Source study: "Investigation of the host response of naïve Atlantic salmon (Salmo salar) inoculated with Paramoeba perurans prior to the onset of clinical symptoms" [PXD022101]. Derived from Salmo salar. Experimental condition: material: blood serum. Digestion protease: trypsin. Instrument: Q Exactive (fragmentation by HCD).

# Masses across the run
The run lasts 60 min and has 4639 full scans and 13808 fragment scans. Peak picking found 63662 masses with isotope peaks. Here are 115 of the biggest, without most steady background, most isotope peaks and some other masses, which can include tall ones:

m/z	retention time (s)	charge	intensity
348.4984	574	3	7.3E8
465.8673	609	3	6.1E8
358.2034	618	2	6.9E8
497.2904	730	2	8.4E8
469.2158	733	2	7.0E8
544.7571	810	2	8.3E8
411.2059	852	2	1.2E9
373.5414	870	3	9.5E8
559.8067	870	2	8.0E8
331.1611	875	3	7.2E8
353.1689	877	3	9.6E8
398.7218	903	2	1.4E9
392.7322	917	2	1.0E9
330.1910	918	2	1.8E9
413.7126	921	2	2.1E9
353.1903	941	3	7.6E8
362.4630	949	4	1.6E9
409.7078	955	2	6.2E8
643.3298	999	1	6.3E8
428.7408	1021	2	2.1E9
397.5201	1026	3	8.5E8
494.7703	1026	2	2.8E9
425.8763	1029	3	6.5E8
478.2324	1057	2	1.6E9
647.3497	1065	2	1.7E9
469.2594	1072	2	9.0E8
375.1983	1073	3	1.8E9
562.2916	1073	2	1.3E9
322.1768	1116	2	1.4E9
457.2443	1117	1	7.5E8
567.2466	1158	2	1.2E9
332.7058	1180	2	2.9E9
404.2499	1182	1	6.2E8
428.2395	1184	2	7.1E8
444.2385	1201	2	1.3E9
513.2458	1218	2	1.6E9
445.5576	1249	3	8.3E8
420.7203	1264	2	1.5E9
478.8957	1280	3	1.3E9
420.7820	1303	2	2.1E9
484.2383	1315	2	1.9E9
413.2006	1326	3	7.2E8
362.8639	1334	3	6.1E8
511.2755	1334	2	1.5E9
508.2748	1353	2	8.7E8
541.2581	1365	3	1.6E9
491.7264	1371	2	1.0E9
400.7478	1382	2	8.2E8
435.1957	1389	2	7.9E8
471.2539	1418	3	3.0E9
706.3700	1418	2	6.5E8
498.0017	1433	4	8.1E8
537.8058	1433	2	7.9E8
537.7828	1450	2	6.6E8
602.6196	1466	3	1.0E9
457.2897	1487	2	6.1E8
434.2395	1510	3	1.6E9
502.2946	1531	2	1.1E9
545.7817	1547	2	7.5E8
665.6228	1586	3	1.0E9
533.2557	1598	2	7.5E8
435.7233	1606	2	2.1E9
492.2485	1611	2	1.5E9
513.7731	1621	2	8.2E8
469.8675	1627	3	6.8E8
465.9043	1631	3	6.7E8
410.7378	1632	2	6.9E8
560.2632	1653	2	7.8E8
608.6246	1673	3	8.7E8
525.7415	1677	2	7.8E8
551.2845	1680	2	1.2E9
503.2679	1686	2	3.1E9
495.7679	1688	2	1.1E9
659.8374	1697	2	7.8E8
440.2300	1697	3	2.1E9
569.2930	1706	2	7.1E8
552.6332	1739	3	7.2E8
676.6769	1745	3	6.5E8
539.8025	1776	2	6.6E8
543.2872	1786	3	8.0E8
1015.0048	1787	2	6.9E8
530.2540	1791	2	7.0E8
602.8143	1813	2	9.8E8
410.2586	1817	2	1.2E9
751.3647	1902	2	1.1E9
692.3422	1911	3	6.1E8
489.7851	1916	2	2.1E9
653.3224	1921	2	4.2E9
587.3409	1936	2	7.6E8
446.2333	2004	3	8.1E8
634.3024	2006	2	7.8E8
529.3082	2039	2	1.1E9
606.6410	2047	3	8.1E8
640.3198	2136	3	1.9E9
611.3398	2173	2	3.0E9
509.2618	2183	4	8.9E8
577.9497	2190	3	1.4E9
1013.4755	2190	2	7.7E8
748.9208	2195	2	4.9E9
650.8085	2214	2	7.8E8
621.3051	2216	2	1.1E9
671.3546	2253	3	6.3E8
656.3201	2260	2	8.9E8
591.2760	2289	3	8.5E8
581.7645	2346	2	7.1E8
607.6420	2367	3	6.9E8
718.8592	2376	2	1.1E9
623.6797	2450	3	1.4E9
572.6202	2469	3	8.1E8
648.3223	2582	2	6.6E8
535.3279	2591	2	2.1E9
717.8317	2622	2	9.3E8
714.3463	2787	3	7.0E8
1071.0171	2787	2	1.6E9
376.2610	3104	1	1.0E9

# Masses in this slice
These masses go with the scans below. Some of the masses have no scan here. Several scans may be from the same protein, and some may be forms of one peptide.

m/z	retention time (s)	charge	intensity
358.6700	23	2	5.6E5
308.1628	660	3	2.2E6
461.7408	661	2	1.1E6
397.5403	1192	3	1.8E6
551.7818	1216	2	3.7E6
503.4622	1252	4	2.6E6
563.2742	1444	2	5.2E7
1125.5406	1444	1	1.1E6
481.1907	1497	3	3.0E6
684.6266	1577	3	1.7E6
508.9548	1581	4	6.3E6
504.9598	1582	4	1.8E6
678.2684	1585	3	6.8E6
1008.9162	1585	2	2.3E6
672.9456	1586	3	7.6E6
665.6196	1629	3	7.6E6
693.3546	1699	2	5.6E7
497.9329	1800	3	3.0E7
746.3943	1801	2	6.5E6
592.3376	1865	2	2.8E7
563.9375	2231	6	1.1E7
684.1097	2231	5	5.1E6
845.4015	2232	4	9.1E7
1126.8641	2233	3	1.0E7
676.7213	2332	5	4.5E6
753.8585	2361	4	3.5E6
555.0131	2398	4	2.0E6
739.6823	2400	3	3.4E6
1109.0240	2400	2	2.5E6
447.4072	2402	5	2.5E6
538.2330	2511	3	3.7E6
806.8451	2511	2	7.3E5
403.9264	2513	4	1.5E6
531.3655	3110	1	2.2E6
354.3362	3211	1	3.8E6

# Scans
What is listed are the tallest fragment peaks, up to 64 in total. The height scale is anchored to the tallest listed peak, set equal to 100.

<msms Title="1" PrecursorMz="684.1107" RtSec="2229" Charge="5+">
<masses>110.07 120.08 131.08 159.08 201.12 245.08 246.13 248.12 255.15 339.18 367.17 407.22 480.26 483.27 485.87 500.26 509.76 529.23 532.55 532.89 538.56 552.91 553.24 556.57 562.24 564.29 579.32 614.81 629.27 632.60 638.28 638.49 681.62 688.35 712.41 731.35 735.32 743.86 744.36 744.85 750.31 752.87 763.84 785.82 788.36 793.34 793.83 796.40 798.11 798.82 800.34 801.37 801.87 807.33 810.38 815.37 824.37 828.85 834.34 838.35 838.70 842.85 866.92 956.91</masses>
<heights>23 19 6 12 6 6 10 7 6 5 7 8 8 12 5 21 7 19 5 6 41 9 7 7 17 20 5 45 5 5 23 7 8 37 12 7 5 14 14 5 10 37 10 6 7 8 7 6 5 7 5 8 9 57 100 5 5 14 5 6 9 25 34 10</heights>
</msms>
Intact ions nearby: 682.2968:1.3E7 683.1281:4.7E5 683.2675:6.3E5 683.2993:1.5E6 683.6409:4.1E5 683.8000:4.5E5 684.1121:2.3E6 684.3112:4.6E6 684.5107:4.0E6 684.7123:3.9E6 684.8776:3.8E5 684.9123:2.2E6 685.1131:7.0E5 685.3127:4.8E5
Annotation: [(810.38, "y13++"), (807.33, "b15++"), (614.81, "y10++"), (538.56, "b15+++"), (688.35, "y11++"), (752.87, "y12++"), (866.92, "y14++"), (842.85, "b16++"), (110.07, "immonium H"), (638.28, "b18+++"), (500.26, "y8++"), (564.29, "y9++"), (120.08, "immonium F"), (562.24, "b16+++"), (744.36, "y12-H2O++ isotope"), (743.86, "y12-H2O++"), (483.27, "y4"), (159.08, "b2"), (956.91, "b18++"), (750.31, "b14++"), (801.87, "y13-NH3++"), (480.26, "b5"), (407.22, "y7++"), (801.37, "y13-H2O++"), (509.76, "b10++"), (798.82, "b15-NH3++"), (367.17, "b4"), (245.08, "int DE"), (131.08, "a2"), (255.15, "y2-NH3"), (838.35, "y21+++"), (796.40, "y7-NH3"), (800.34, "y20+++"), (579.32, "b6"), (339.18, "a4"), (834.34, "b16-NH3++")]
Proposed peptide: TGAHLVSTHNAEENNALDEFTQWSSRPNPR with a calcium ion in place of two protons (+37.947 Da); the site is not settled (90%)
From: Lectin (LOC106597314, A0A1S3QVR5)

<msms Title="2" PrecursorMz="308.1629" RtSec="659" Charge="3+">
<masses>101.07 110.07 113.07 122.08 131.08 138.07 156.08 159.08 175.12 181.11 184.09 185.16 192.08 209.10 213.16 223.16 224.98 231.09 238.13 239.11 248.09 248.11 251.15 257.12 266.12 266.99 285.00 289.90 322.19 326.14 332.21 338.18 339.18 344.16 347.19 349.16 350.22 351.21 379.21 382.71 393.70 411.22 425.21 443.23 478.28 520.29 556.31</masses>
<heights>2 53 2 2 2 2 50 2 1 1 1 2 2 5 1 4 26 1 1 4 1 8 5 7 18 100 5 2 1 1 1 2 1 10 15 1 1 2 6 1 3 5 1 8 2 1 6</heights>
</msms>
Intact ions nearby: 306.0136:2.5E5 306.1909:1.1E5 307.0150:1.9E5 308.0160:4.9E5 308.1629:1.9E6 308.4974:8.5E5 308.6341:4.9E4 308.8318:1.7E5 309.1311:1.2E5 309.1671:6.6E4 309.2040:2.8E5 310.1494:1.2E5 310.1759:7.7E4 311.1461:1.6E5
Annotation: [(110.07, "immonium H"), (156.08, "y1"), (266.12, "int GAH"), (347.19, "y6++"), (344.16, "y3"), (443.23, "y4"), (257.12, "y2"), (556.31, "y5"), (379.21, "int GAHL"), (209.10, "int AH"), (251.15, "int HL"), (411.22, "y8++"), (239.11, "y2-H2O"), (223.16, "int HL-CO"), (131.08, "a2"), (185.16, "int LV-CO"), (138.07, "y1-H2O"), (159.08, "b2"), (338.18, "y6-H2O++"), (213.16, "int LV"), (181.11, "int AH-CO"), (326.14, "y3-H2O"), (382.71, "y7++"), (350.22, "int HLV"), (425.21, "y4-H2O"), (184.09, "b4++"), (322.19, "int AHL"), (349.16, "b4-H2O")]
Proposed peptide: TGAHLVSTH (99%)
From: Lectin (LOC106597314, A0A1S3QVR5)

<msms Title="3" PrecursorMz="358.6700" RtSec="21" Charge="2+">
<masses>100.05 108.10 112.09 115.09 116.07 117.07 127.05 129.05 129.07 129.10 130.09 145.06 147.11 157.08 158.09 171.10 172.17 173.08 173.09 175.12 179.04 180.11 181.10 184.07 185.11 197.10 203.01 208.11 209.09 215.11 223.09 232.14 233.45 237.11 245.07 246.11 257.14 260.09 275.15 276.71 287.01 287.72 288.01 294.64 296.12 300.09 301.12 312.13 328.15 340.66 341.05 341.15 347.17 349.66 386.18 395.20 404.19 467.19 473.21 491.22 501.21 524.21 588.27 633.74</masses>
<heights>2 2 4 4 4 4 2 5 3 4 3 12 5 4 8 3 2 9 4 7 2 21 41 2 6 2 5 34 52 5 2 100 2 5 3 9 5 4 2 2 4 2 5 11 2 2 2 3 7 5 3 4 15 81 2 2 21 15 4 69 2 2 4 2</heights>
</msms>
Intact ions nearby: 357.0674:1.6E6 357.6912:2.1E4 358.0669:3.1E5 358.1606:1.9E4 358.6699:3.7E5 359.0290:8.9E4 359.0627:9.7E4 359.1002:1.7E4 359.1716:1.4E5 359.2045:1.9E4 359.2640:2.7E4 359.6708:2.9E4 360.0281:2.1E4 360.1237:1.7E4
Annotation: [(232.14, "y2"), (349.66, "prec-H2O++"), (491.22, "y5"), (209.09, "b2-NH3"), (208.11, "b2-H2O"), (404.19, "y4"), (467.19, "b5-H2O"), (347.17, "y3"), (145.06, "int SG"), (294.64, "y6++"), (246.11, "y5++"), (158.09, "y1-NH3"), (175.12, "y1"), (237.11, "y5-H2O++"), (215.11, "y2-NH3"), (473.21, "y5-H2O"), (112.09, "immonium R-NH3"), (117.07, "int SG-CO"), (588.27, "y6"), (260.09, "int SGD"), (296.12, "b3-NH3"), (524.21, "b6-H2O"), (127.05, "int SG-H2O"), (386.18, "y4-H2O")]
Proposed peptide: QPSGDGR (99%)
From: Lectin (LOC106597314, A0A1S3QVR5)

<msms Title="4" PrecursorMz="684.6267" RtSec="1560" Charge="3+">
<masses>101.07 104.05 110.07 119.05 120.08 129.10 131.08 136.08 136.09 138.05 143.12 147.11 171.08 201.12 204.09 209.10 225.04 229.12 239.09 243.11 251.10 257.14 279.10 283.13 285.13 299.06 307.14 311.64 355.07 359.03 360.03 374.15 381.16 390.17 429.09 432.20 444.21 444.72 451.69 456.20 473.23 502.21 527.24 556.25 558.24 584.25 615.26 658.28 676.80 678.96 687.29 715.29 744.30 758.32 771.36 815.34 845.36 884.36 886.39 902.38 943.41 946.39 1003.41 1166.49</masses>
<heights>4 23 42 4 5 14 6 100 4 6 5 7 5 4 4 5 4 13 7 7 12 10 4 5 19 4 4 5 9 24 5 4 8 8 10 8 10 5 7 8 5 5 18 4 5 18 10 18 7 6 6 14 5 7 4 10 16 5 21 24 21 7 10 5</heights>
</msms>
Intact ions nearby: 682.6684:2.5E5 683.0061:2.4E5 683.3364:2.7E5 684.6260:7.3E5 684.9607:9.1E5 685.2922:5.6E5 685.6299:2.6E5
Annotation: [(136.08, "immonium Y"), (110.07, "immonium H"), (902.38, "y7"), (104.05, "immonium M"), (886.39, "b7"), (285.13, "b2"), (527.24, "b4"), (658.28, "b5"), (129.10, "y1-H2O"), (229.12, "int LD"), (251.10, "int DY-CO"), (815.34, "y6"), (257.14, "a2"), (444.21, "y3"), (1003.41, "y8"), (390.17, "int FNQ"), (381.16, "b3-H2O"), (243.11, "int NQ"), (451.69, "y7++"), (147.11, "y1"), (678.96, "prec-NH3+++"), (744.30, "y5"), (502.21, "y8++"), (120.08, "immonium F"), (558.24, "y4"), (884.36, "y14++"), (1166.49, "y9"), (101.07, "immonium Q"), (279.10, "int DY"), (201.12, "int LD-CO"), (771.36, "b6"), (307.14, "y2"), (374.15, "int NQM")]
Proposed peptide: HFNQMLDYTSAE(+57.02)NHC(+57.02)K (40%); or HFNQMLDYTSAENH(+57.02)C(+57.02)K (30%)
These differ only in where the modification sits.
From: Lectin (LOC106597314, A0A1S3QVR5), if the peptide is right

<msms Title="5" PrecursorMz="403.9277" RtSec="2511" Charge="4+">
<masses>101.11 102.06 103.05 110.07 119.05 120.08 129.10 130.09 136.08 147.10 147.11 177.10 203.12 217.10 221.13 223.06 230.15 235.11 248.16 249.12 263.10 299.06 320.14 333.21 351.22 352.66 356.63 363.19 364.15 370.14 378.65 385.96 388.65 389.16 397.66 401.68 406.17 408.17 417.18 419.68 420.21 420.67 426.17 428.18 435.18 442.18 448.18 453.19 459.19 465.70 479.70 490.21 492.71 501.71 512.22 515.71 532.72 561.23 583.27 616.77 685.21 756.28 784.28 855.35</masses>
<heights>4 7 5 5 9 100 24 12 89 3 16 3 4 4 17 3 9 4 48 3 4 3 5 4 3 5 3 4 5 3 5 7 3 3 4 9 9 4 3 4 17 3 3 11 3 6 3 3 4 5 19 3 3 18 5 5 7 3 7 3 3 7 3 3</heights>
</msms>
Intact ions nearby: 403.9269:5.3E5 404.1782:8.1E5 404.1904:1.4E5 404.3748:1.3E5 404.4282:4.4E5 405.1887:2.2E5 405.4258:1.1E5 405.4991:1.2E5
Annotation: [(120.08, "immonium F"), (136.08, "immonium Y"), (248.16, "y2"), (129.10, "y1-H2O"), (221.13, "a2"), (420.21, "y4"), (147.11, "y1"), (130.09, "y1-NH3"), (230.15, "y2-H2O"), (756.28, "a7"), (583.27, "y5"), (364.15, "b3"), (235.11, "int FD-CO"), (363.19, "y3"), (263.10, "int FD"), (101.11, "immonium K"), (784.28, "b7"), (249.12, "b2"), (685.21, "b6")]
Proposed peptide: TFDPEGVVFYGDTK and a calcium ion in place of two protons (+37.947 Da), position not fixed by the fragments (90%)
From: Sex hormone-binding globulin (shbg, A0A1S3N6W1)

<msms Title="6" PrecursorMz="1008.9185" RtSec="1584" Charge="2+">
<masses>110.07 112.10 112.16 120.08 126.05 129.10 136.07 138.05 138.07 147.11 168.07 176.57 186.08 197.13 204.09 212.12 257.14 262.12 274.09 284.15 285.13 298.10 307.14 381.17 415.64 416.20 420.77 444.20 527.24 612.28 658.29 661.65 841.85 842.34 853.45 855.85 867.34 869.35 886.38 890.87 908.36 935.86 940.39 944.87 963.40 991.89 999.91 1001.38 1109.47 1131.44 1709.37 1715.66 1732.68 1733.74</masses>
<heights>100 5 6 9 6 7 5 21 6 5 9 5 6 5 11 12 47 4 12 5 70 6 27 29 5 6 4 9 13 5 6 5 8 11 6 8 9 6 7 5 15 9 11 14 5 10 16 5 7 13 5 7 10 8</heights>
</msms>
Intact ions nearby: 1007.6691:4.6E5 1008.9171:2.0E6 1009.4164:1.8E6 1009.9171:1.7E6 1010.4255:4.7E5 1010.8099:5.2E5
Annotation: [(110.07, "immonium H"), (285.13, "b2"), (257.14, "a2"), (381.17, "b3-H2O"), (307.14, "y2"), (999.91, "prec-H2O++"), (527.24, "b4"), (1131.44, "y9"), (940.39, "y15++"), (1732.68, "y14"), (867.34, "y7"), (120.08, "immonium F"), (935.86, "b15++"), (444.20, "y3"), (855.85, "b14++"), (1715.66, "y14-NH3"), (129.10, "y1-H2O"), (886.38, "b7"), (869.35, "b7-NH3"), (658.29, "b5"), (298.10, "int HC(+57.02)"), (147.11, "y1"), (136.07, "immonium Y"), (262.12, "int FN")]
Proposed peptide: HFNQMLDYTSAENHC(+57.02)K with a sodium ion in place of a proton (+21.982 Da) (unlocalised) (90%)
From: Lectin (LOC106597314, A0A1S3QVR5)

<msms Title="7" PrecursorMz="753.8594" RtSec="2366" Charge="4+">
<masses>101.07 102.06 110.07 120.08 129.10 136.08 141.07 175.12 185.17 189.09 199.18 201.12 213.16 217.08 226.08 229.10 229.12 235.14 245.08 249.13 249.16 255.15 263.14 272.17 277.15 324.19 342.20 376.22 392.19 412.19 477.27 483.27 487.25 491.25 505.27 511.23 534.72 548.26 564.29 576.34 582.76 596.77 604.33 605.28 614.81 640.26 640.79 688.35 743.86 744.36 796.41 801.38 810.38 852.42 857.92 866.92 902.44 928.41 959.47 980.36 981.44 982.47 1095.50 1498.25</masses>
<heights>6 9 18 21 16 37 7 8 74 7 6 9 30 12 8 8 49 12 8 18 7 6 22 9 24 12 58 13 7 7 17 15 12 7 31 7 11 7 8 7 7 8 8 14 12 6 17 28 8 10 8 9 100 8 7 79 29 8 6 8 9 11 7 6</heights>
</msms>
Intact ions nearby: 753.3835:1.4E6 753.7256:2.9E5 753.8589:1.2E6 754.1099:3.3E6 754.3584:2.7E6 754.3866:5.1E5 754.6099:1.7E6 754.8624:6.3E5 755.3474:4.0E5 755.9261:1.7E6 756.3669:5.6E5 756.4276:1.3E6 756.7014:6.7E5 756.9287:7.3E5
Against scan 1, this peptide measures about 404.11 Da lighter. Shared peaks include scan 1's y4, y9++, y10++, y11++, y13++ and y14++. Moved by the same mass, divided by the ion's charge: scan 1's b14++ to 548.26 (b10++ here), b15++ to 605.28 (b11++ here), b16++ to 640.79 (b12++ here).
Annotation: [(810.38, "y13++"), (866.92, "y14++"), (185.17, "a2"), (229.12, "int LD"), (213.16, "b2"), (902.44, "y15++"), (688.35, "y11++"), (120.08, "immonium F"), (110.07, "immonium H"), (640.79, "b12++"), (483.27, "y4"), (605.28, "b11++"), (614.81, "y10++"), (217.08, "int DE-CO"), (744.36, "y12-NH3++"), (102.06, "immonium E"), (801.38, "y13-H2O++"), (201.12, "int LD-CO"), (272.17, "y2"), (229.10, "int NN"), (564.29, "y9++"), (743.86, "y12-H2O++"), (852.42, "b8"), (796.41, "y7-NH3"), (175.12, "y1"), (596.77, "b11-NH3++"), (245.08, "int DE"), (189.09, "int ST"), (491.25, "y8-H2O++"), (1095.50, "b10"), (857.92, "y14-H2O++"), (548.26, "b10++"), (959.47, "y16++"), (255.15, "y2-NH3"), (101.07, "immonium Q")]
Proposed peptide: LVSTHNAEENNALDEFTQWSSRPNPR (90%)
From: Lectin (LOC106597314, A0A1S3QVR5)

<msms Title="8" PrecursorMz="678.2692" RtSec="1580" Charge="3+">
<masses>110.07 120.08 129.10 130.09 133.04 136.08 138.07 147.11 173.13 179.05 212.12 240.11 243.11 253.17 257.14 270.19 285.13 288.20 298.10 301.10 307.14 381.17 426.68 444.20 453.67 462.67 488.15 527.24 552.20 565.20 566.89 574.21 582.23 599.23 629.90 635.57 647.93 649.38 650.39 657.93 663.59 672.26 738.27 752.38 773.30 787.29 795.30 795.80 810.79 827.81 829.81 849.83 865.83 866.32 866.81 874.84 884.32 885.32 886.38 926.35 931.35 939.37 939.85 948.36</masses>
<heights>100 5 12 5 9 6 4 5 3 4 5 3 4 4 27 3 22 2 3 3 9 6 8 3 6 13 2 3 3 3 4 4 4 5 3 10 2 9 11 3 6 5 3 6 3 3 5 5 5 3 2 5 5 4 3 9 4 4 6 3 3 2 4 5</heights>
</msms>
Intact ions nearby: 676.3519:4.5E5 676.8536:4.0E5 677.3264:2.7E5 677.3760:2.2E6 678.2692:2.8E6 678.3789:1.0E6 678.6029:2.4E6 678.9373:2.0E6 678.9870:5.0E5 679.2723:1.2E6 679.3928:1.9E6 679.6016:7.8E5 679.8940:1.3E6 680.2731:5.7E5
Against scan 6, the neutral mass is about 15.96 Da heavier. Shared peaks include that scan's b2, b4, y1, y2 and y3.
Annotation: [(110.07, "immonium H"), (257.14, "a2"), (285.13, "b2"), (462.67, "b7++"), (129.10, "y1-H2O"), (874.84, "y14++"), (133.04, "immonium C(cam)"), (307.14, "y2"), (136.08, "immonium Y"), (381.17, "b3-H2O"), (453.67, "b7-H2O++"), (795.80, "b13++ isotope"), (130.09, "y1-NH3"), (795.30, "b13++"), (865.83, "y14-H2O++"), (147.11, "y1"), (120.08, "immonium F"), (672.26, "prec-H2O+++"), (939.85, "y15-NH3++"), (866.32, "y14-NH3++"), (243.11, "int NQ"), (527.24, "b4"), (444.20, "y3"), (738.27, "b12++"), (298.10, "int HC(+57.02)"), (939.37, "y15-H2O++")]
Proposed peptide: HFNQMLDYTSAENHC(+57.02)K and a calcium ion in place of two protons (+37.947 Da), position not fixed by the fragments (90%)
From: Lectin (LOC106597314, A0A1S3QVR5)

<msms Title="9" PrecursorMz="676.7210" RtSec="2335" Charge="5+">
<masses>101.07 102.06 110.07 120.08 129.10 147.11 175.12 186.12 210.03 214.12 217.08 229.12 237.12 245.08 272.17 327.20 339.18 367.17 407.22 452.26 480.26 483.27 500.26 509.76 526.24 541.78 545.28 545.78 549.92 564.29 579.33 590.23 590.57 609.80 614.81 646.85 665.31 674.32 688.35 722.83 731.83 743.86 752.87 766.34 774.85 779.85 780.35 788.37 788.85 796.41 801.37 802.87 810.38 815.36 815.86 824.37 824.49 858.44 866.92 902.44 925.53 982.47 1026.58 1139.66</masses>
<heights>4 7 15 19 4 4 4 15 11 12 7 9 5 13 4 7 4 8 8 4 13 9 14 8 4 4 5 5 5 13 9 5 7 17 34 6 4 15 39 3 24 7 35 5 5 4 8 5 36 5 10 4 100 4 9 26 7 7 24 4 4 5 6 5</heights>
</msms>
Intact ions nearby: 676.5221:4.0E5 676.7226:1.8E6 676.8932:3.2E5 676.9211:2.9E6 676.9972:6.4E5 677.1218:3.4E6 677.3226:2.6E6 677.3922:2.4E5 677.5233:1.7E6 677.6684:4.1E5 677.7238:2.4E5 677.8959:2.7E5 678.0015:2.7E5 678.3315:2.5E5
Relative to scan 1, this peptide measures about 36.95 Da lighter. The peaks in common include scan 1's y7++, y8++, y9++, y10++, y11++, y12++, y13++ and y14++. Shifted by that mass, divided by the ion's charge: scan 1's b14++ to 731.83, b15++ to 788.85, b15+++ to 526.24, b16++ to 824.37, b16+++ to 549.92.
Annotation: [(810.38, "y13++"), (688.35, "y11++"), (788.85, "b15++"), (752.87, "y12++"), (614.81, "y10++"), (824.37, "b16++"), (866.92, "y14++"), (731.83, "b14++"), (120.08, "immonium F"), (609.80, "b12++"), (674.32, "b13++"), (110.07, "immonium H"), (500.26, "y8++"), (564.29, "y9++"), (480.26, "b5"), (245.08, "int EN(+0.98)"), (801.37, "y13-H2O++"), (579.33, "b6"), (815.86, "b16-NH3++"), (229.12, "int LD"), (483.27, "y4"), (780.35, "b15-NH3++"), (367.17, "b4"), (509.76, "b10++"), (407.22, "y7++"), (102.06, "immonium E"), (217.08, "int EN(+0.98)-CO"), (743.86, "y12-H2O++"), (796.41, "y7-NH3"), (549.92, "b16+++"), (545.78, "b11++ isotope"), (545.28, "b11++"), (815.36, "b16-H2O++"), (175.12, "y1"), (779.85, "b15-H2O++"), (272.17, "y2"), (665.31, "b13-H2O++"), (452.26, "a5"), (339.18, "a4"), (902.44, "y15++"), (526.24, "b15+++"), (101.07, "immonium Q"), (722.83, "b14-H2O++")]
Proposed peptide: TGAHLVSTHNAEEN(+0.98)NALDEFTQWSSRPNPR (75%); or TGAHLVSTHNAEENN(+0.98)ALDEFTQWSSRPNPR (20%)
These differ only in where the modification sits.
From: Lectin (LOC106597314, A0A1S3QVR5)

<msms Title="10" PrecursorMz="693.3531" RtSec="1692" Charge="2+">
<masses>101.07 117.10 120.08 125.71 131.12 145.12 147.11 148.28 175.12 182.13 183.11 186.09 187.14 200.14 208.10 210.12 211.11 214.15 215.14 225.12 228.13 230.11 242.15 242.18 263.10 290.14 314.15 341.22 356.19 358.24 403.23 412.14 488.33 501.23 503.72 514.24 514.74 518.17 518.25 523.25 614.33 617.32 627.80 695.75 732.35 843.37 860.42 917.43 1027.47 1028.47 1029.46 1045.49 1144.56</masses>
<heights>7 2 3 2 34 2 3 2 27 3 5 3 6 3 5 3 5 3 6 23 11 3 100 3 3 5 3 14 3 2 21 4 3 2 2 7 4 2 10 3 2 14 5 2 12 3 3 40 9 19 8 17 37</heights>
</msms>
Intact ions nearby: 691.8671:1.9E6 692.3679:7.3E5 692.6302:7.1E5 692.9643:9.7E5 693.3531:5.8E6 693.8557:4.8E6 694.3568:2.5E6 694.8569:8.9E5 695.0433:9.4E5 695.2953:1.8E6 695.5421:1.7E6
Annotation: [(242.15, "b2"), (917.43, "y8"), (1144.56, "y10"), (175.12, "y1"), (225.12, "b2-NH3"), (403.23, "y3"), (1028.47, "y9-NH3"), (1045.49, "y9"), (341.22, "b3"), (617.32, "y5"), (732.35, "y6"), (228.13, "int QV"), (518.25, "y4"), (1027.47, "y9-H2O"), (101.07, "immonium Q"), (514.24, "y9-H2O++"), (290.14, "y2"), (627.80, "y11-H2O++"), (514.74, "y9-NH3++"), (200.14, "int QV-CO"), (860.42, "y7"), (523.25, "y9++"), (843.37, "y7-NH3"), (314.15, "int QGQ"), (186.09, "int QG"), (214.15, "a2"), (356.19, "int QVQ"), (501.23, "y4-NH3")]
Proposed peptide: IQVQGQDVDLDR (99%)
From: Sex hormone-binding globulin (shbg, A0A1S3N6W1)

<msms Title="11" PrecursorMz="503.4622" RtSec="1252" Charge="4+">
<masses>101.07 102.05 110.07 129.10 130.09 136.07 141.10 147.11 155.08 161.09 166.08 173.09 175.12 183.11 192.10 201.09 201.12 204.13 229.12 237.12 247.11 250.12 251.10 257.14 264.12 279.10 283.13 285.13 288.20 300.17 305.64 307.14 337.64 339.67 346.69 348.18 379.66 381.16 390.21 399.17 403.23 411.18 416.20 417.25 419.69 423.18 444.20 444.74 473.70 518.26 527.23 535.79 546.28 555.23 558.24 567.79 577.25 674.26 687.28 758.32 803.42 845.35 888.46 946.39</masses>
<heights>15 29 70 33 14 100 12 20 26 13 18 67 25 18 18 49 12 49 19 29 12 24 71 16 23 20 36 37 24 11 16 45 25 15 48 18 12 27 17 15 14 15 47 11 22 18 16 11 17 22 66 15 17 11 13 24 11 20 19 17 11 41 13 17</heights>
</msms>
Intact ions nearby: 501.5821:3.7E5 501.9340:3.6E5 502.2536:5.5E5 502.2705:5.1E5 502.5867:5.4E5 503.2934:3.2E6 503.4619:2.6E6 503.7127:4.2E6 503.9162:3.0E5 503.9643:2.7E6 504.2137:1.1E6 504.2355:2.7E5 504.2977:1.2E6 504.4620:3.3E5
Relative to scan 6, this peptide measures about 6.00 Da lighter. Recurring here: scan 6's b2, b4, y1, y2 and y3.
Annotation: [(136.07, "immonium Y"), (251.10, "int DY-CO"), (110.07, "immonium H"), (173.09, "int AE-CO"), (527.23, "b4"), (201.09, "int AE"), (307.14, "y2"), (845.35, "y7"), (285.13, "b2"), (129.10, "y1-H2O"), (102.05, "immonium E"), (381.16, "b3-H2O"), (337.64, "b5++"), (264.12, "b4++"), (279.10, "int DY"), (674.26, "b5"), (147.11, "y1"), (687.28, "y5"), (229.12, "int LD"), (423.18, "y7++"), (473.70, "y8++"), (946.39, "y8"), (758.32, "y6"), (444.20, "y3"), (257.14, "a2"), (399.17, "b3"), (101.07, "immonium Q"), (130.09, "y1-NH3"), (558.24, "y4"), (379.66, "y6++"), (201.12, "int LD-CO"), (555.23, "y9++")]
Proposed peptide: HFNQM(+15.99)LDYTSAENHC(+57.02)K (90%)
From: Lectin (LOC106597314, A0A1S3QVR5)

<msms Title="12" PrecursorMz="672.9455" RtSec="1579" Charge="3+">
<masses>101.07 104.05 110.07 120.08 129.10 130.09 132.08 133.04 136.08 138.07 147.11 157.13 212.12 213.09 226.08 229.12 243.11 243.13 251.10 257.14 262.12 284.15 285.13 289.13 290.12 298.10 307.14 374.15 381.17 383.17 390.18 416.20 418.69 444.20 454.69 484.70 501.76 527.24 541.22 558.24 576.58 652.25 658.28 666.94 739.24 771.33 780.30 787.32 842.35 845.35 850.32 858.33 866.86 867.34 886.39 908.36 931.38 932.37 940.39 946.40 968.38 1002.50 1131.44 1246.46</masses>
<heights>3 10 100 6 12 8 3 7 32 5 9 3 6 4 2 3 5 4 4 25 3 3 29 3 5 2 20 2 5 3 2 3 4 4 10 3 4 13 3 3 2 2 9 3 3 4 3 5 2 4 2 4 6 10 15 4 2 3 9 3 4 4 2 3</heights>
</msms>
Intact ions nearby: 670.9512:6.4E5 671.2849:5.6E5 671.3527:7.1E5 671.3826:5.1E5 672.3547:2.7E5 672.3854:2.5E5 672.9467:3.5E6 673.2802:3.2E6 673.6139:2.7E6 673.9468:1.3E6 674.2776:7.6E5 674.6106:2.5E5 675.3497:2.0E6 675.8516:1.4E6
Annotation: none made
Proposed peptide: no confident match

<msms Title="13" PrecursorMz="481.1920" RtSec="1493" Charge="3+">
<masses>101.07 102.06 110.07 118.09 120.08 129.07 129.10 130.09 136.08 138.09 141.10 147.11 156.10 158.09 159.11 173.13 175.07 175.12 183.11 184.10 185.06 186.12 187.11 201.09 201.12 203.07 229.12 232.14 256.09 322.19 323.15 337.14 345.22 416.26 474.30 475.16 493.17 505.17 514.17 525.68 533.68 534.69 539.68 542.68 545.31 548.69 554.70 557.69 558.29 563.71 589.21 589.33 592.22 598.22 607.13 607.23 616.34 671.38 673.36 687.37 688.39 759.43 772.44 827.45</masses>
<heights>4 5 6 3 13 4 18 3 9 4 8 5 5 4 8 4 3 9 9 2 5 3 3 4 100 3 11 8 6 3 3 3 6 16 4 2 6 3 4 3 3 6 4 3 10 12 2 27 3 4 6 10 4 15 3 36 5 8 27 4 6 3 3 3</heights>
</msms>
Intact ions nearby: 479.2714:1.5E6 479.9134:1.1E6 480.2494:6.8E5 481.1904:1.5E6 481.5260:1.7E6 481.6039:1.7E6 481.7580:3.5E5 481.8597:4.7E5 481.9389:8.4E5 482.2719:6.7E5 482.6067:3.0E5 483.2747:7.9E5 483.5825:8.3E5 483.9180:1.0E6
Annotation: none made
Proposed peptide: no reliable match

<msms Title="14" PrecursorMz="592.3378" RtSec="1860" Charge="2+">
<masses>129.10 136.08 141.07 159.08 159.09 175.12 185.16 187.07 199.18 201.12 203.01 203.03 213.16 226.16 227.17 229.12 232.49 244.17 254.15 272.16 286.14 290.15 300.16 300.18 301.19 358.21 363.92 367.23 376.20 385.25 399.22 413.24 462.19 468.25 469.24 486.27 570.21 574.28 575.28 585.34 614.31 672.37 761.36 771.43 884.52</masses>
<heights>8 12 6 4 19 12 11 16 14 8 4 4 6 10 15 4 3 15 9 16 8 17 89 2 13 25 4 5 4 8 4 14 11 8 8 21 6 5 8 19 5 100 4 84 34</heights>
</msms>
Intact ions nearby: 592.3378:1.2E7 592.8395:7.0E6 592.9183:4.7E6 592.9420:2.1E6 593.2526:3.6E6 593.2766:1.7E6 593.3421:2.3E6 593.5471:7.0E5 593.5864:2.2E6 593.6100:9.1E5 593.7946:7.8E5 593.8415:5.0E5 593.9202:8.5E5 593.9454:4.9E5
Annotation: [(672.37, "y7"), (300.16, "b3"), (771.43, "y8"), (884.52, "y9"), (358.21, "y4"), (486.27, "y5"), (585.34, "y6"), (187.07, "b2"), (272.16, "a3"), (244.17, "y2"), (227.17, "int IL"), (199.18, "int IL-CO"), (413.24, "b4"), (301.19, "y3"), (185.16, "int LV-CO"), (226.16, "y2-H2O"), (469.24, "y5-NH3"), (129.10, "y1-H2O"), (385.25, "a4"), (201.12, "int DI-CO"), (213.16, "int LV"), (229.12, "int DI"), (159.08, "a2")]
Proposed peptide: ADILVSVQGGPK (99%)
From: Sex hormone-binding globulin (shbg, A0A1S3N6W1)

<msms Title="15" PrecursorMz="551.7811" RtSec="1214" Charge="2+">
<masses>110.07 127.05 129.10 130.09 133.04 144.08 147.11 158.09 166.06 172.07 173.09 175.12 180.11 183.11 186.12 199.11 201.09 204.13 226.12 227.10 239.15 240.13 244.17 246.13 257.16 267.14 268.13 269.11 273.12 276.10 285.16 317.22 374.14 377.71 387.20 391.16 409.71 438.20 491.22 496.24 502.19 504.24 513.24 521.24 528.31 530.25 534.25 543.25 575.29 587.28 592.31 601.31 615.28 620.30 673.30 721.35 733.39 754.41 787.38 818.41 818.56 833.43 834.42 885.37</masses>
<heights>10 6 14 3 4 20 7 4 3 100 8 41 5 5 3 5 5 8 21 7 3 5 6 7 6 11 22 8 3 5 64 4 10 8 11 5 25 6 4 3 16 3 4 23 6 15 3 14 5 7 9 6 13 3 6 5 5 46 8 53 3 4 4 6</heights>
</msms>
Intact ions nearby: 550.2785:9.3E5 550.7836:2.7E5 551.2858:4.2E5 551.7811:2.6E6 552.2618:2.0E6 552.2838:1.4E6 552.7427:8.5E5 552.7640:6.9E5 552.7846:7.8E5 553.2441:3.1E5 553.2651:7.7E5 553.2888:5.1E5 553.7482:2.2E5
Annotation: [(172.07, "b2"), (285.16, "b3"), (818.41, "y7"), (754.41, "y7-CH4SO"), (409.71, "y7++"), (268.13, "b3-NH3"), (144.08, "a2"), (502.19, "int PEM(+15.99)Q"), (129.10, "y1-H2O"), (615.28, "int PEM(+15.99)QI"), (267.14, "b3-H2O"), (374.14, "int PEM(+15.99)"), (592.31, "y5"), (377.71, "y7-CH4SO++"), (204.13, "y2"), (147.11, "y1"), (227.10, "int PE"), (528.31, "y5-CH4SO"), (257.16, "a3"), (721.35, "y6"), (199.11, "int PE-CO"), (276.10, "int M(+15.99)Q"), (317.22, "y3"), (186.12, "y2-H2O"), (130.09, "y1-NH3")]
Proposed peptide: NGIPEM(+15.99)QIGK (99%)
From: Sex hormone-binding globulin (shbg, A0A1S3N6W1)

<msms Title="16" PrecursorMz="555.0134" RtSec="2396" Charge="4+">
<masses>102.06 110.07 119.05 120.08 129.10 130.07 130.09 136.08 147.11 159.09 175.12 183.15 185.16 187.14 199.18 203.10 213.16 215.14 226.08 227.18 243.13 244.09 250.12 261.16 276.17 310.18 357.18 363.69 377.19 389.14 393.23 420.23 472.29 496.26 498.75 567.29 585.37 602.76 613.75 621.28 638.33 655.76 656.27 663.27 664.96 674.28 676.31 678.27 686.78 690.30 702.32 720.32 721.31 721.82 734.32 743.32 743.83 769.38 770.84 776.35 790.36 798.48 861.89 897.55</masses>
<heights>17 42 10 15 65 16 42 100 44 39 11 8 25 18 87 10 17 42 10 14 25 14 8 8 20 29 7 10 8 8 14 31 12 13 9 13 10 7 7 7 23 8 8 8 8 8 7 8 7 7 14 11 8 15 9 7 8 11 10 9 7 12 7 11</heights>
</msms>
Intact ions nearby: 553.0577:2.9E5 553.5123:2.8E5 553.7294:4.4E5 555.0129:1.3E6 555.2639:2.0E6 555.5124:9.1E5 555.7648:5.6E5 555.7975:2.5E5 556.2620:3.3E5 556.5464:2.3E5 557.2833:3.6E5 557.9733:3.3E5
Annotation: [(136.08, "immonium Y"), (199.18, "a2"), (129.10, "y1-H2O"), (147.11, "y1"), (130.09, "y1-NH3"), (110.07, "immonium H"), (215.14, "int LE-CO"), (159.09, "immonium W"), (310.18, "y2"), (243.13, "int LE"), (185.16, "int VI-CO"), (638.33, "y5"), (213.16, "int VI"), (102.06, "immonium E"), (227.18, "b2"), (244.09, "int EN"), (567.29, "y4"), (496.26, "y3"), (226.08, "int EN-H2O"), (734.32, "y12-H2O++"), (678.27, "y11-NH3++"), (621.28, "y15+++"), (790.36, "b13++"), (357.18, "int LEN"), (602.76, "y10-NH3++"), (686.78, "y11++")]
Proposed peptide: LLENYVIEQC(+57.02)TGHAAWYK, carrying a sodium ion in place of a proton (+21.982 Da) at an undetermined site (90%)
From: Lectin (LOC106597314, A0A1S3QVR5)

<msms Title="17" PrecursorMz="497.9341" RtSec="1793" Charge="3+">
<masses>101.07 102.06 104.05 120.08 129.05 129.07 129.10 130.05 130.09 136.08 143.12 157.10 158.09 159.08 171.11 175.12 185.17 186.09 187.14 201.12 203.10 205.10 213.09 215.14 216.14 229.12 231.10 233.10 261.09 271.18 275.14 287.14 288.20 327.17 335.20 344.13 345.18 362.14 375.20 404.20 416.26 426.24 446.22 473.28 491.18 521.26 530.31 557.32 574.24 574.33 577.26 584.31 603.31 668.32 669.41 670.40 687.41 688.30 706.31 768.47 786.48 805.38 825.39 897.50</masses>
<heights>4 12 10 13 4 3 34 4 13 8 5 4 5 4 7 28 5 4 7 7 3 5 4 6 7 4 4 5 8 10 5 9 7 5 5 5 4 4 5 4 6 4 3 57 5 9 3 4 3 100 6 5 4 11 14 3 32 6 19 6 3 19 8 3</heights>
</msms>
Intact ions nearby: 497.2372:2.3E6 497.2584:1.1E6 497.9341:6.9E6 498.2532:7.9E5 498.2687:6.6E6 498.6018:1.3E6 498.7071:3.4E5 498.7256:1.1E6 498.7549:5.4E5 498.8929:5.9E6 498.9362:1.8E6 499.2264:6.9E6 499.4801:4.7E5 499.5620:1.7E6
Annotation: [(574.33, "y5"), (473.28, "y4"), (687.41, "y6"), (175.12, "y1"), (805.38, "b7"), (706.31, "b6"), (669.41, "y6-H2O"), (102.06, "immonium E"), (271.18, "y2-NH3"), (104.05, "immonium M"), (287.14, "int TGQ"), (261.09, "int ME"), (288.20, "y2"), (201.12, "int EV-CO"), (216.14, "b2"), (187.14, "int LT-CO"), (768.47, "y7-H2O"), (215.14, "int LT"), (688.30, "b6-H2O"), (577.26, "b5"), (416.26, "y3"), (344.13, "int ETM-H2O"), (327.17, "b3-H2O"), (205.10, "int TM-CO"), (158.09, "y1-NH3"), (233.10, "int TM"), (491.18, "int ETME"), (335.20, "y6-H2O++"), (231.10, "int ET"), (186.09, "int GQ"), (213.09, "int ET-H2O"), (229.12, "int EV"), (362.14, "int ETM"), (345.18, "b3"), (159.08, "int TG"), (101.07, "immonium Q"), (446.22, "b4"), (786.48, "y7"), (670.40, "y6-NH3"), (897.50, "y8-H2O"), (203.10, "int ET-CO")]
Proposed peptide: SKETMEVLTGQIR (99%)
From: Sex hormone-binding globulin (shbg, A0A1S3N6W1)

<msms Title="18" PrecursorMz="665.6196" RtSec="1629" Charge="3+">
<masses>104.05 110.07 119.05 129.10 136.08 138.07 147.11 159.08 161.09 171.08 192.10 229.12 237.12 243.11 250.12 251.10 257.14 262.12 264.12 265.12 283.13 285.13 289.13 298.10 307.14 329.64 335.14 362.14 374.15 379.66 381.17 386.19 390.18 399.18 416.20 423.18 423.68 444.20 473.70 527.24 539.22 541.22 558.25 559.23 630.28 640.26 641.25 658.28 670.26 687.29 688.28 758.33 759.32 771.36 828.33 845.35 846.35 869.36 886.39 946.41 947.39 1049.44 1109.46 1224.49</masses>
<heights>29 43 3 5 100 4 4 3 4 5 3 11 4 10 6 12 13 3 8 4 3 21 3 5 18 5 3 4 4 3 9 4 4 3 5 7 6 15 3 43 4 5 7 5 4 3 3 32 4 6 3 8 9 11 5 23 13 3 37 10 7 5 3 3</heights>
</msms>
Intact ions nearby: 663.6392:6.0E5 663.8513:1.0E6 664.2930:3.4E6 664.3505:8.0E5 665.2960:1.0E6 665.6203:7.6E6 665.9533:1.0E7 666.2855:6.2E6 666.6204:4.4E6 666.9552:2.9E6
Relative to scan 11, this peptide measures about 15.98 Da lighter. The peaks in common include scan 11's y4, y5, y6, y6++, y7, y7++, y8 and y8++. Moved by the same mass, divided by the ion's charge: that scan's b5 to 658.28, b5++ to 329.64.
Annotation: [(136.08, "immonium Y"), (527.24, "b4"), (110.07, "immonium H"), (886.39, "b7"), (658.28, "b5"), (104.05, "immonium M"), (845.35, "y7"), (285.13, "b2"), (307.14, "y2"), (444.20, "y3"), (257.14, "a2"), (229.12, "int LD"), (771.36, "b6"), (243.11, "int NQ"), (946.41, "y8"), (381.17, "b3-H2O"), (758.33, "y6"), (264.12, "b4++"), (423.18, "y7++"), (558.25, "y4"), (687.29, "y5"), (541.22, "y4-NH3"), (1049.44, "b8"), (129.10, "y1-H2O"), (329.64, "b5++"), (828.33, "y7-NH3"), (298.10, "int HC(+57.02)"), (147.11, "y1"), (630.28, "a5"), (374.15, "int NQM"), (237.12, "int YT-CO"), (265.12, "int YT"), (386.19, "b6++"), (670.26, "y5-NH3"), (390.18, "int FNQ"), (335.14, "y5-H2O++"), (262.12, "int FN"), (289.13, "y2-H2O"), (399.18, "b3"), (640.26, "b5-H2O"), (1224.49, "y10"), (869.36, "b7-NH3"), (379.66, "y6++"), (159.08, "int SA"), (473.70, "y8++"), (641.25, "b5-NH3")]
Proposed peptide: HFNQMLDYTSAENHC(+57.02)K (99%)
From: Lectin (LOC106597314, A0A1S3QVR5)

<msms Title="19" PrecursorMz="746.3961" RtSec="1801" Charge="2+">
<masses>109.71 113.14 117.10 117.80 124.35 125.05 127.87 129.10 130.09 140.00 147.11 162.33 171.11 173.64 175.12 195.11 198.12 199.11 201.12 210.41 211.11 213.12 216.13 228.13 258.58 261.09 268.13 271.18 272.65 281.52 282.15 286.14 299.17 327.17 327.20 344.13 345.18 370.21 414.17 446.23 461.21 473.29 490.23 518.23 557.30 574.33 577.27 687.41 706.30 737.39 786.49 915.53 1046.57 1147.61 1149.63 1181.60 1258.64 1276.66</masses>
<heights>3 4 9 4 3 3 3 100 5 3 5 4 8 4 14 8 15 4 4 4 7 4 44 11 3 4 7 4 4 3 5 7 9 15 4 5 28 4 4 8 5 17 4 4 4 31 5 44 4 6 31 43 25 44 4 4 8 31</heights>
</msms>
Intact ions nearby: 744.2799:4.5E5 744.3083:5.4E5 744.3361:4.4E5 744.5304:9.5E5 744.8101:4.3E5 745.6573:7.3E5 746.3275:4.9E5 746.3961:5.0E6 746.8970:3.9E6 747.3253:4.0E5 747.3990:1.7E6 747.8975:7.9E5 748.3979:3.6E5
Same neutral mass as scan 17, at another charge and at about the same time. Shared peaks include scan 17's b3, b4, b5, y1, y4, y5, y6 and y7.
Annotation: [(687.41, "y6"), (1147.61, "y10"), (216.13, "b2"), (915.53, "y8"), (1276.66, "y11"), (786.49, "y7"), (574.33, "y5"), (345.18, "b3"), (1046.57, "y9"), (473.29, "y4"), (327.17, "b3-H2O"), (198.12, "b2-H2O"), (175.12, "y1"), (299.17, "int GQI"), (446.23, "b4"), (737.39, "prec-H2O++"), (577.27, "b5"), (271.18, "y2-NH3"), (261.09, "int ME"), (557.30, "y5-NH3"), (199.11, "b2-NH3")]
Proposed peptide: SKETMEVLTGQIR (99%)
From: Sex hormone-binding globulin (shbg, A0A1S3N6W1)

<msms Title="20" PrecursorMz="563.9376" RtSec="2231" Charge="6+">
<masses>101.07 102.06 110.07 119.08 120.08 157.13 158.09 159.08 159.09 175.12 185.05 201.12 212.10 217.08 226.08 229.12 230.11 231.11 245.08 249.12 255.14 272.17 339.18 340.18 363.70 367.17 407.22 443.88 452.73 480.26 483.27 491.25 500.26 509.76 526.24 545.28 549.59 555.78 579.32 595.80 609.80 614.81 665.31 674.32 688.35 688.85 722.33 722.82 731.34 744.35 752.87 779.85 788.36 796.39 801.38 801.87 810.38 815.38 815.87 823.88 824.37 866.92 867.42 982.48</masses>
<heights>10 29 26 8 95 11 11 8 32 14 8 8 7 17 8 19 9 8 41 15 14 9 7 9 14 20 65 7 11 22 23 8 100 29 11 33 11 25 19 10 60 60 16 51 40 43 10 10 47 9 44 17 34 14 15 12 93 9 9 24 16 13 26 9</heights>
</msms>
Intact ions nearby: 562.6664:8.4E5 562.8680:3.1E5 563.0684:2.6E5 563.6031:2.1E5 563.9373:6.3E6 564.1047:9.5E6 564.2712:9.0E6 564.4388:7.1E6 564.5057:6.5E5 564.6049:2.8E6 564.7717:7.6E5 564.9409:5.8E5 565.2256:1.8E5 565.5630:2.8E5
Against scan 1, this peptide measures about 37.94 Da lighter. Shared peaks include scan 1's b10++, y7++, y8++, y10++, y11++, y12++, y13++ and y14++. Moved by the same mass, divided by the ion's charge: scan 1's b14++ to 731.34, b15++ to 788.36, b16++ to 823.88, b16+++ to 549.59.
Annotation: [(500.26, "y8++"), (120.08, "immonium F"), (810.38, "y13++"), (407.22, "y7++"), (609.80, "b12++"), (614.81, "y10++"), (674.32, "b13++"), (731.34, "b14++"), (752.87, "y12++"), (688.85, "y11++ isotope"), (245.08, "int DE"), (688.35, "y11++"), (788.36, "b15++"), (545.28, "b11++"), (159.09, "immonium W"), (102.06, "immonium E"), (509.76, "b10++"), (110.07, "immonium H"), (867.42, "y14++ isotope"), (555.78, "y9-NH3++"), (823.88, "b16++"), (480.26, "b5"), (367.17, "b4"), (229.12, "int LD"), (579.32, "b6"), (217.08, "int DE-CO"), (779.85, "b15-NH3++"), (665.31, "b13-H2O++"), (249.12, "int FT"), (801.38, "y13-H2O++"), (255.14, "y2-NH3"), (363.70, "y6++"), (175.12, "y1"), (866.92, "y14++"), (801.87, "y13-NH3++"), (158.09, "y1-NH3"), (549.59, "b16+++"), (452.73, "b9++"), (101.07, "immonium Q"), (722.33, "b14-H2O++"), (722.82, "b14-NH3++"), (272.17, "y2"), (744.35, "y12-NH3++"), (340.18, "b10+++"), (230.11, "b3"), (201.12, "int LD-CO"), (491.25, "y8-H2O++"), (159.08, "b2"), (231.11, "int FT-H2O"), (339.18, "a4"), (212.10, "b3-H2O")]
Proposed peptide: TGAHLVSTHNAEENNALDEFTQWSSRPNPR (99%)
From: Lectin (LOC106597314, A0A1S3QVR5)

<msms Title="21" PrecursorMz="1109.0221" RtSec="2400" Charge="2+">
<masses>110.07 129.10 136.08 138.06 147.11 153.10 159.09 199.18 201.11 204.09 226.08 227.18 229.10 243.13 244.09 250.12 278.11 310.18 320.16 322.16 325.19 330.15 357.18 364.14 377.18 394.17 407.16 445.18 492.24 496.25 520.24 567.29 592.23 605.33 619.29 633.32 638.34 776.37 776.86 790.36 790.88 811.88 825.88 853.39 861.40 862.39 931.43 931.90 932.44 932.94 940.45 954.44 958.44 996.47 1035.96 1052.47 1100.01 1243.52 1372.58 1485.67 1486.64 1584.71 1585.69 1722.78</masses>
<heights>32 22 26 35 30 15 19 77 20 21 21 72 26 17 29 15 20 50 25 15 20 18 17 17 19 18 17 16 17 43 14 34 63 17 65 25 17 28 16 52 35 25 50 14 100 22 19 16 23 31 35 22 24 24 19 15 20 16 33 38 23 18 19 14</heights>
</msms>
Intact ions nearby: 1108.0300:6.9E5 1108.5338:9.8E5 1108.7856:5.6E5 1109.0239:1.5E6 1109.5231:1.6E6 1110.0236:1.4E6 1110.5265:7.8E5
The same neutral mass as scan 16, at another charge and at about the same time. Shared peaks include scan 16's b2, b13++, y1, y2, y3, y4 and y5.
Annotation: [(861.40, "b15++"), (199.18, "a2"), (227.18, "b2"), (790.36, "b13++"), (825.88, "b14++"), (310.18, "y2"), (496.25, "y3"), (1485.67, "y12"), (567.29, "y4"), (1372.58, "y11"), (110.07, "immonium H"), (147.11, "y1"), (244.09, "int EN"), (136.08, "immonium Y"), (633.32, "b5"), (129.10, "y1-H2O"), (954.44, "b16++"), (226.08, "int EN-H2O"), (278.11, "int NY"), (1100.01, "prec-H2O++"), (1035.96, "b17++"), (377.18, "int NYV"), (931.43, "y15++"), (159.09, "immonium W"), (1584.71, "y13"), (605.33, "a5"), (638.34, "y5"), (357.18, "int LEN"), (243.13, "int LE"), (407.16, "int ENY"), (492.24, "int VIE(+21.98)Q"), (250.12, "int NY-CO"), (1052.47, "y17++"), (520.24, "int LENY")]
Proposed peptide: LLENYVIEQC(+57.02)TGHAAWYK, carrying a sodium ion in place of a proton (+21.982 Da) at an undetermined site (90%)
From: Lectin (LOC106597314, A0A1S3QVR5)

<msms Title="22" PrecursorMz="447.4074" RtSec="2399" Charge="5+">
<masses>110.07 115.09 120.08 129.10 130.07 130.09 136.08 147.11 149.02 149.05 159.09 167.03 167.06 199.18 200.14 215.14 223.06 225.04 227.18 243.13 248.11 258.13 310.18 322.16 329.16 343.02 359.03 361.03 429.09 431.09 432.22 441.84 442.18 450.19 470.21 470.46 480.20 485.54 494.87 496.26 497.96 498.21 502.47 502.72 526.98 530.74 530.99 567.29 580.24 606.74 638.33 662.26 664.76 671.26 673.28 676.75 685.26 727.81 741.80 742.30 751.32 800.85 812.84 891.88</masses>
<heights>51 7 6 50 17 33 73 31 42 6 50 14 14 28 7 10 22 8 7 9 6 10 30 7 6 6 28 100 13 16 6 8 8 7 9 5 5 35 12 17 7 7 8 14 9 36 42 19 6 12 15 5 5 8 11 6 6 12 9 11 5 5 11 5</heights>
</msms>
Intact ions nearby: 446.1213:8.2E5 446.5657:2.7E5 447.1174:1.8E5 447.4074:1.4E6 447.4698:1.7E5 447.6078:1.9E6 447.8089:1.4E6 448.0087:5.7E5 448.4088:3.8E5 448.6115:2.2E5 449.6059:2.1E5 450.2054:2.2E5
Annotation: [(136.08, "immonium Y"), (110.07, "immonium H"), (159.09, "immonium W"), (129.10, "y1-H2O"), (130.09, "y1-NH3"), (147.11, "y1"), (310.18, "y2"), (199.18, "a2"), (567.29, "y4"), (496.26, "y3"), (638.33, "y5"), (742.30, "y12-H2O++"), (227.18, "b2"), (329.16, "int AAW"), (751.32, "y12++"), (800.85, "y13++")]
Proposed peptide: LLENYVIEQC(+57.02)TGHAAWYK plus a calcium ion in place of two protons (+37.947 Da), site not determined (40%)
From: Lectin (LOC106597314, A0A1S3QVR5), if the peptide is right

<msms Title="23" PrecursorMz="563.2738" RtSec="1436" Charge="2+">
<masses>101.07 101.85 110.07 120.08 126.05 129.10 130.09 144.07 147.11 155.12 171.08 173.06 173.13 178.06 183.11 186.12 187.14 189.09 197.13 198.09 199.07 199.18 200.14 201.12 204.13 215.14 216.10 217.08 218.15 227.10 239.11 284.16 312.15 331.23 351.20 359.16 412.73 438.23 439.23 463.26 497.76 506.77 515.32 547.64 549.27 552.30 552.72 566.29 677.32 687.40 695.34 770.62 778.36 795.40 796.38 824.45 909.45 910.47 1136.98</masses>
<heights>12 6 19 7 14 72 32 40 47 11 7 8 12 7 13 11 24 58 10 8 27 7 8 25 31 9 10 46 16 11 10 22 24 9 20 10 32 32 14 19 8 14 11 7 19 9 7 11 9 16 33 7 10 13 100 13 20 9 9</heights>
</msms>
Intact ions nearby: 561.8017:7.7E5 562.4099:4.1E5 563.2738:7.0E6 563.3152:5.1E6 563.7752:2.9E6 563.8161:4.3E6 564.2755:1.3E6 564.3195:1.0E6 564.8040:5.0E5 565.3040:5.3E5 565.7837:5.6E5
Annotation: [(796.38, "y7"), (129.10, "y1-H2O"), (189.09, "a2"), (147.11, "y1"), (217.08, "b2"), (695.34, "y6"), (438.23, "y4"), (130.09, "y1-NH3"), (204.13, "y2"), (199.07, "b2-H2O"), (187.14, "int TI-CO"), (312.15, "b3-H2O"), (351.20, "y3"), (549.27, "y5-NH3"), (101.07, "immonium Q"), (186.12, "y2-H2O"), (566.29, "y5"), (197.13, "int TI-H2O"), (778.36, "y7-H2O"), (216.10, "int QS"), (677.32, "y6-H2O"), (215.14, "int TI"), (198.09, "int QS-H2O"), (120.08, "immonium F")]
Proposed peptide: DTITEQSFGK (99%)
From: Sex hormone-binding globulin (shbg, A0A1S3N6W1)

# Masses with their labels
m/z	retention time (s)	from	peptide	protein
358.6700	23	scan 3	QPSGDGR	Lectin (A0A1S3QVR5)
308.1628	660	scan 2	TGAHLVSTH	Lectin (A0A1S3QVR5)
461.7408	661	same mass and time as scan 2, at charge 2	TGAHLVSTH	Lectin (A0A1S3QVR5)
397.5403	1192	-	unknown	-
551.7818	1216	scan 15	NGIPEM(+15.99)QIGK	shbg
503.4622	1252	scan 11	HFNQM(+15.99)LDYTSAENHC(+57.02)K	Lectin (A0A1S3QVR5)
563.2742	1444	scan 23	DTITEQSFGK	shbg
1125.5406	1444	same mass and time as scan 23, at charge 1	DTITEQSFGK	shbg
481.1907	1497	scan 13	unknown	-
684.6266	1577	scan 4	HFNQMLDYTSAE(+57.02)NHC(+57.02)K (only a guess)	Lectin (A0A1S3QVR5), if the peptide is right
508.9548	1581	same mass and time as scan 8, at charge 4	HFNQMLDYTSAENHC(+57.02)K + a calcium ion in place of two protons (+37.947 Da) (site open)	Lectin (A0A1S3QVR5)
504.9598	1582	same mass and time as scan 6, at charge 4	HFNQMLDYTSAENHC(+57.02)K plus a sodium ion in place of a proton (+21.982 Da), site not determined	Lectin (A0A1S3QVR5)
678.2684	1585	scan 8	HFNQMLDYTSAENHC(+57.02)K and a calcium ion in place of two protons (+37.947 Da), position not fixed by the fragments	Lectin (A0A1S3QVR5)
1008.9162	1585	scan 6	HFNQMLDYTSAENHC(+57.02)K + a sodium ion in place of a proton (+21.982 Da) (site open)	Lectin (A0A1S3QVR5)
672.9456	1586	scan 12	unknown	-
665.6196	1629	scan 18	HFNQMLDYTSAENHC(+57.02)K	Lectin (A0A1S3QVR5)
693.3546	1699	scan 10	IQVQGQDVDLDR	shbg
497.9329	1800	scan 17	SKETMEVLTGQIR	shbg
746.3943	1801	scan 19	SKETMEVLTGQIR	shbg
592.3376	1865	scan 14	ADILVSVQGGPK	shbg
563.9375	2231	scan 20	TGAHLVSTHNAEENNALDEFTQWSSRPNPR	Lectin (A0A1S3QVR5)
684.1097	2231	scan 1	TGAHLVSTHNAEENNALDEFTQWSSRPNPR with a calcium ion in place of two protons (+37.947 Da); the site is not settled	Lectin (A0A1S3QVR5)
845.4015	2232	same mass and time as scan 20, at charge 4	TGAHLVSTHNAEENNALDEFTQWSSRPNPR	Lectin (A0A1S3QVR5)
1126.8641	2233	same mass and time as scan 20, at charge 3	TGAHLVSTHNAEENNALDEFTQWSSRPNPR	Lectin (A0A1S3QVR5)
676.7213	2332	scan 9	TGAHLVSTHNAEEN(+0.98)NALDEFTQWSSRPNPR (site uncertain)	Lectin (A0A1S3QVR5)
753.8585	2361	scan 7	LVSTHNAEENNALDEFTQWSSRPNPR	Lectin (A0A1S3QVR5)
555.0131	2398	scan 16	LLENYVIEQC(+57.02)TGHAAWYK with a sodium ion in place of a proton (+21.982 Da) (unlocalised)	Lectin (A0A1S3QVR5)
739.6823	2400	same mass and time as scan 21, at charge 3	LLENYVIEQC(+57.02)TGHAAWYK and a sodium ion in place of a proton (+21.982 Da), position not fixed by the fragments	Lectin (A0A1S3QVR5)
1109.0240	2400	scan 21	LLENYVIEQC(+57.02)TGHAAWYK plus a sodium ion in place of a proton (+21.982 Da), site not determined	Lectin (A0A1S3QVR5)
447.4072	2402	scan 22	LLENYVIEQC(+57.02)TGHAAWYK plus a calcium ion in place of two protons (+37.947 Da), site not determined (only a guess)	Lectin (A0A1S3QVR5), if the peptide is right
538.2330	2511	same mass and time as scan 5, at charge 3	TFDPEGVVFYGDTK, carrying a calcium ion in place of two protons (+37.947 Da) at an undetermined site	shbg
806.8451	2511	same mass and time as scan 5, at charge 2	TFDPEGVVFYGDTK with a calcium ion in place of two protons (+37.947 Da) (unlocalised)	shbg
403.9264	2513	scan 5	TFDPEGVVFYGDTK plus a calcium ion in place of two protons (+37.947 Da), site not determined	shbg
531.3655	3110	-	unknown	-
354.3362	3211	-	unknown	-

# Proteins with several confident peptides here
- Scans 1, 2, 3, 6, 7, 8, 9, 11, 16, 18, 20 and 21: 6 peptides of Lectin (LOC106597314, A0A1S3QVR5). These scans cover residues 31-48, 56-71, 75-104 and 140-146 of its 201 residues. Scans 4 and 22 may belong here too.
- Scans 5, 10, 14, 15, 17, 19 and 23: 6 peptides of Sex hormone-binding globulin (shbg, A0A1S3N6W1). These scans cover residues 76-89, 101-122, 156-168, 296-305 and 369-380 of its 397 residues.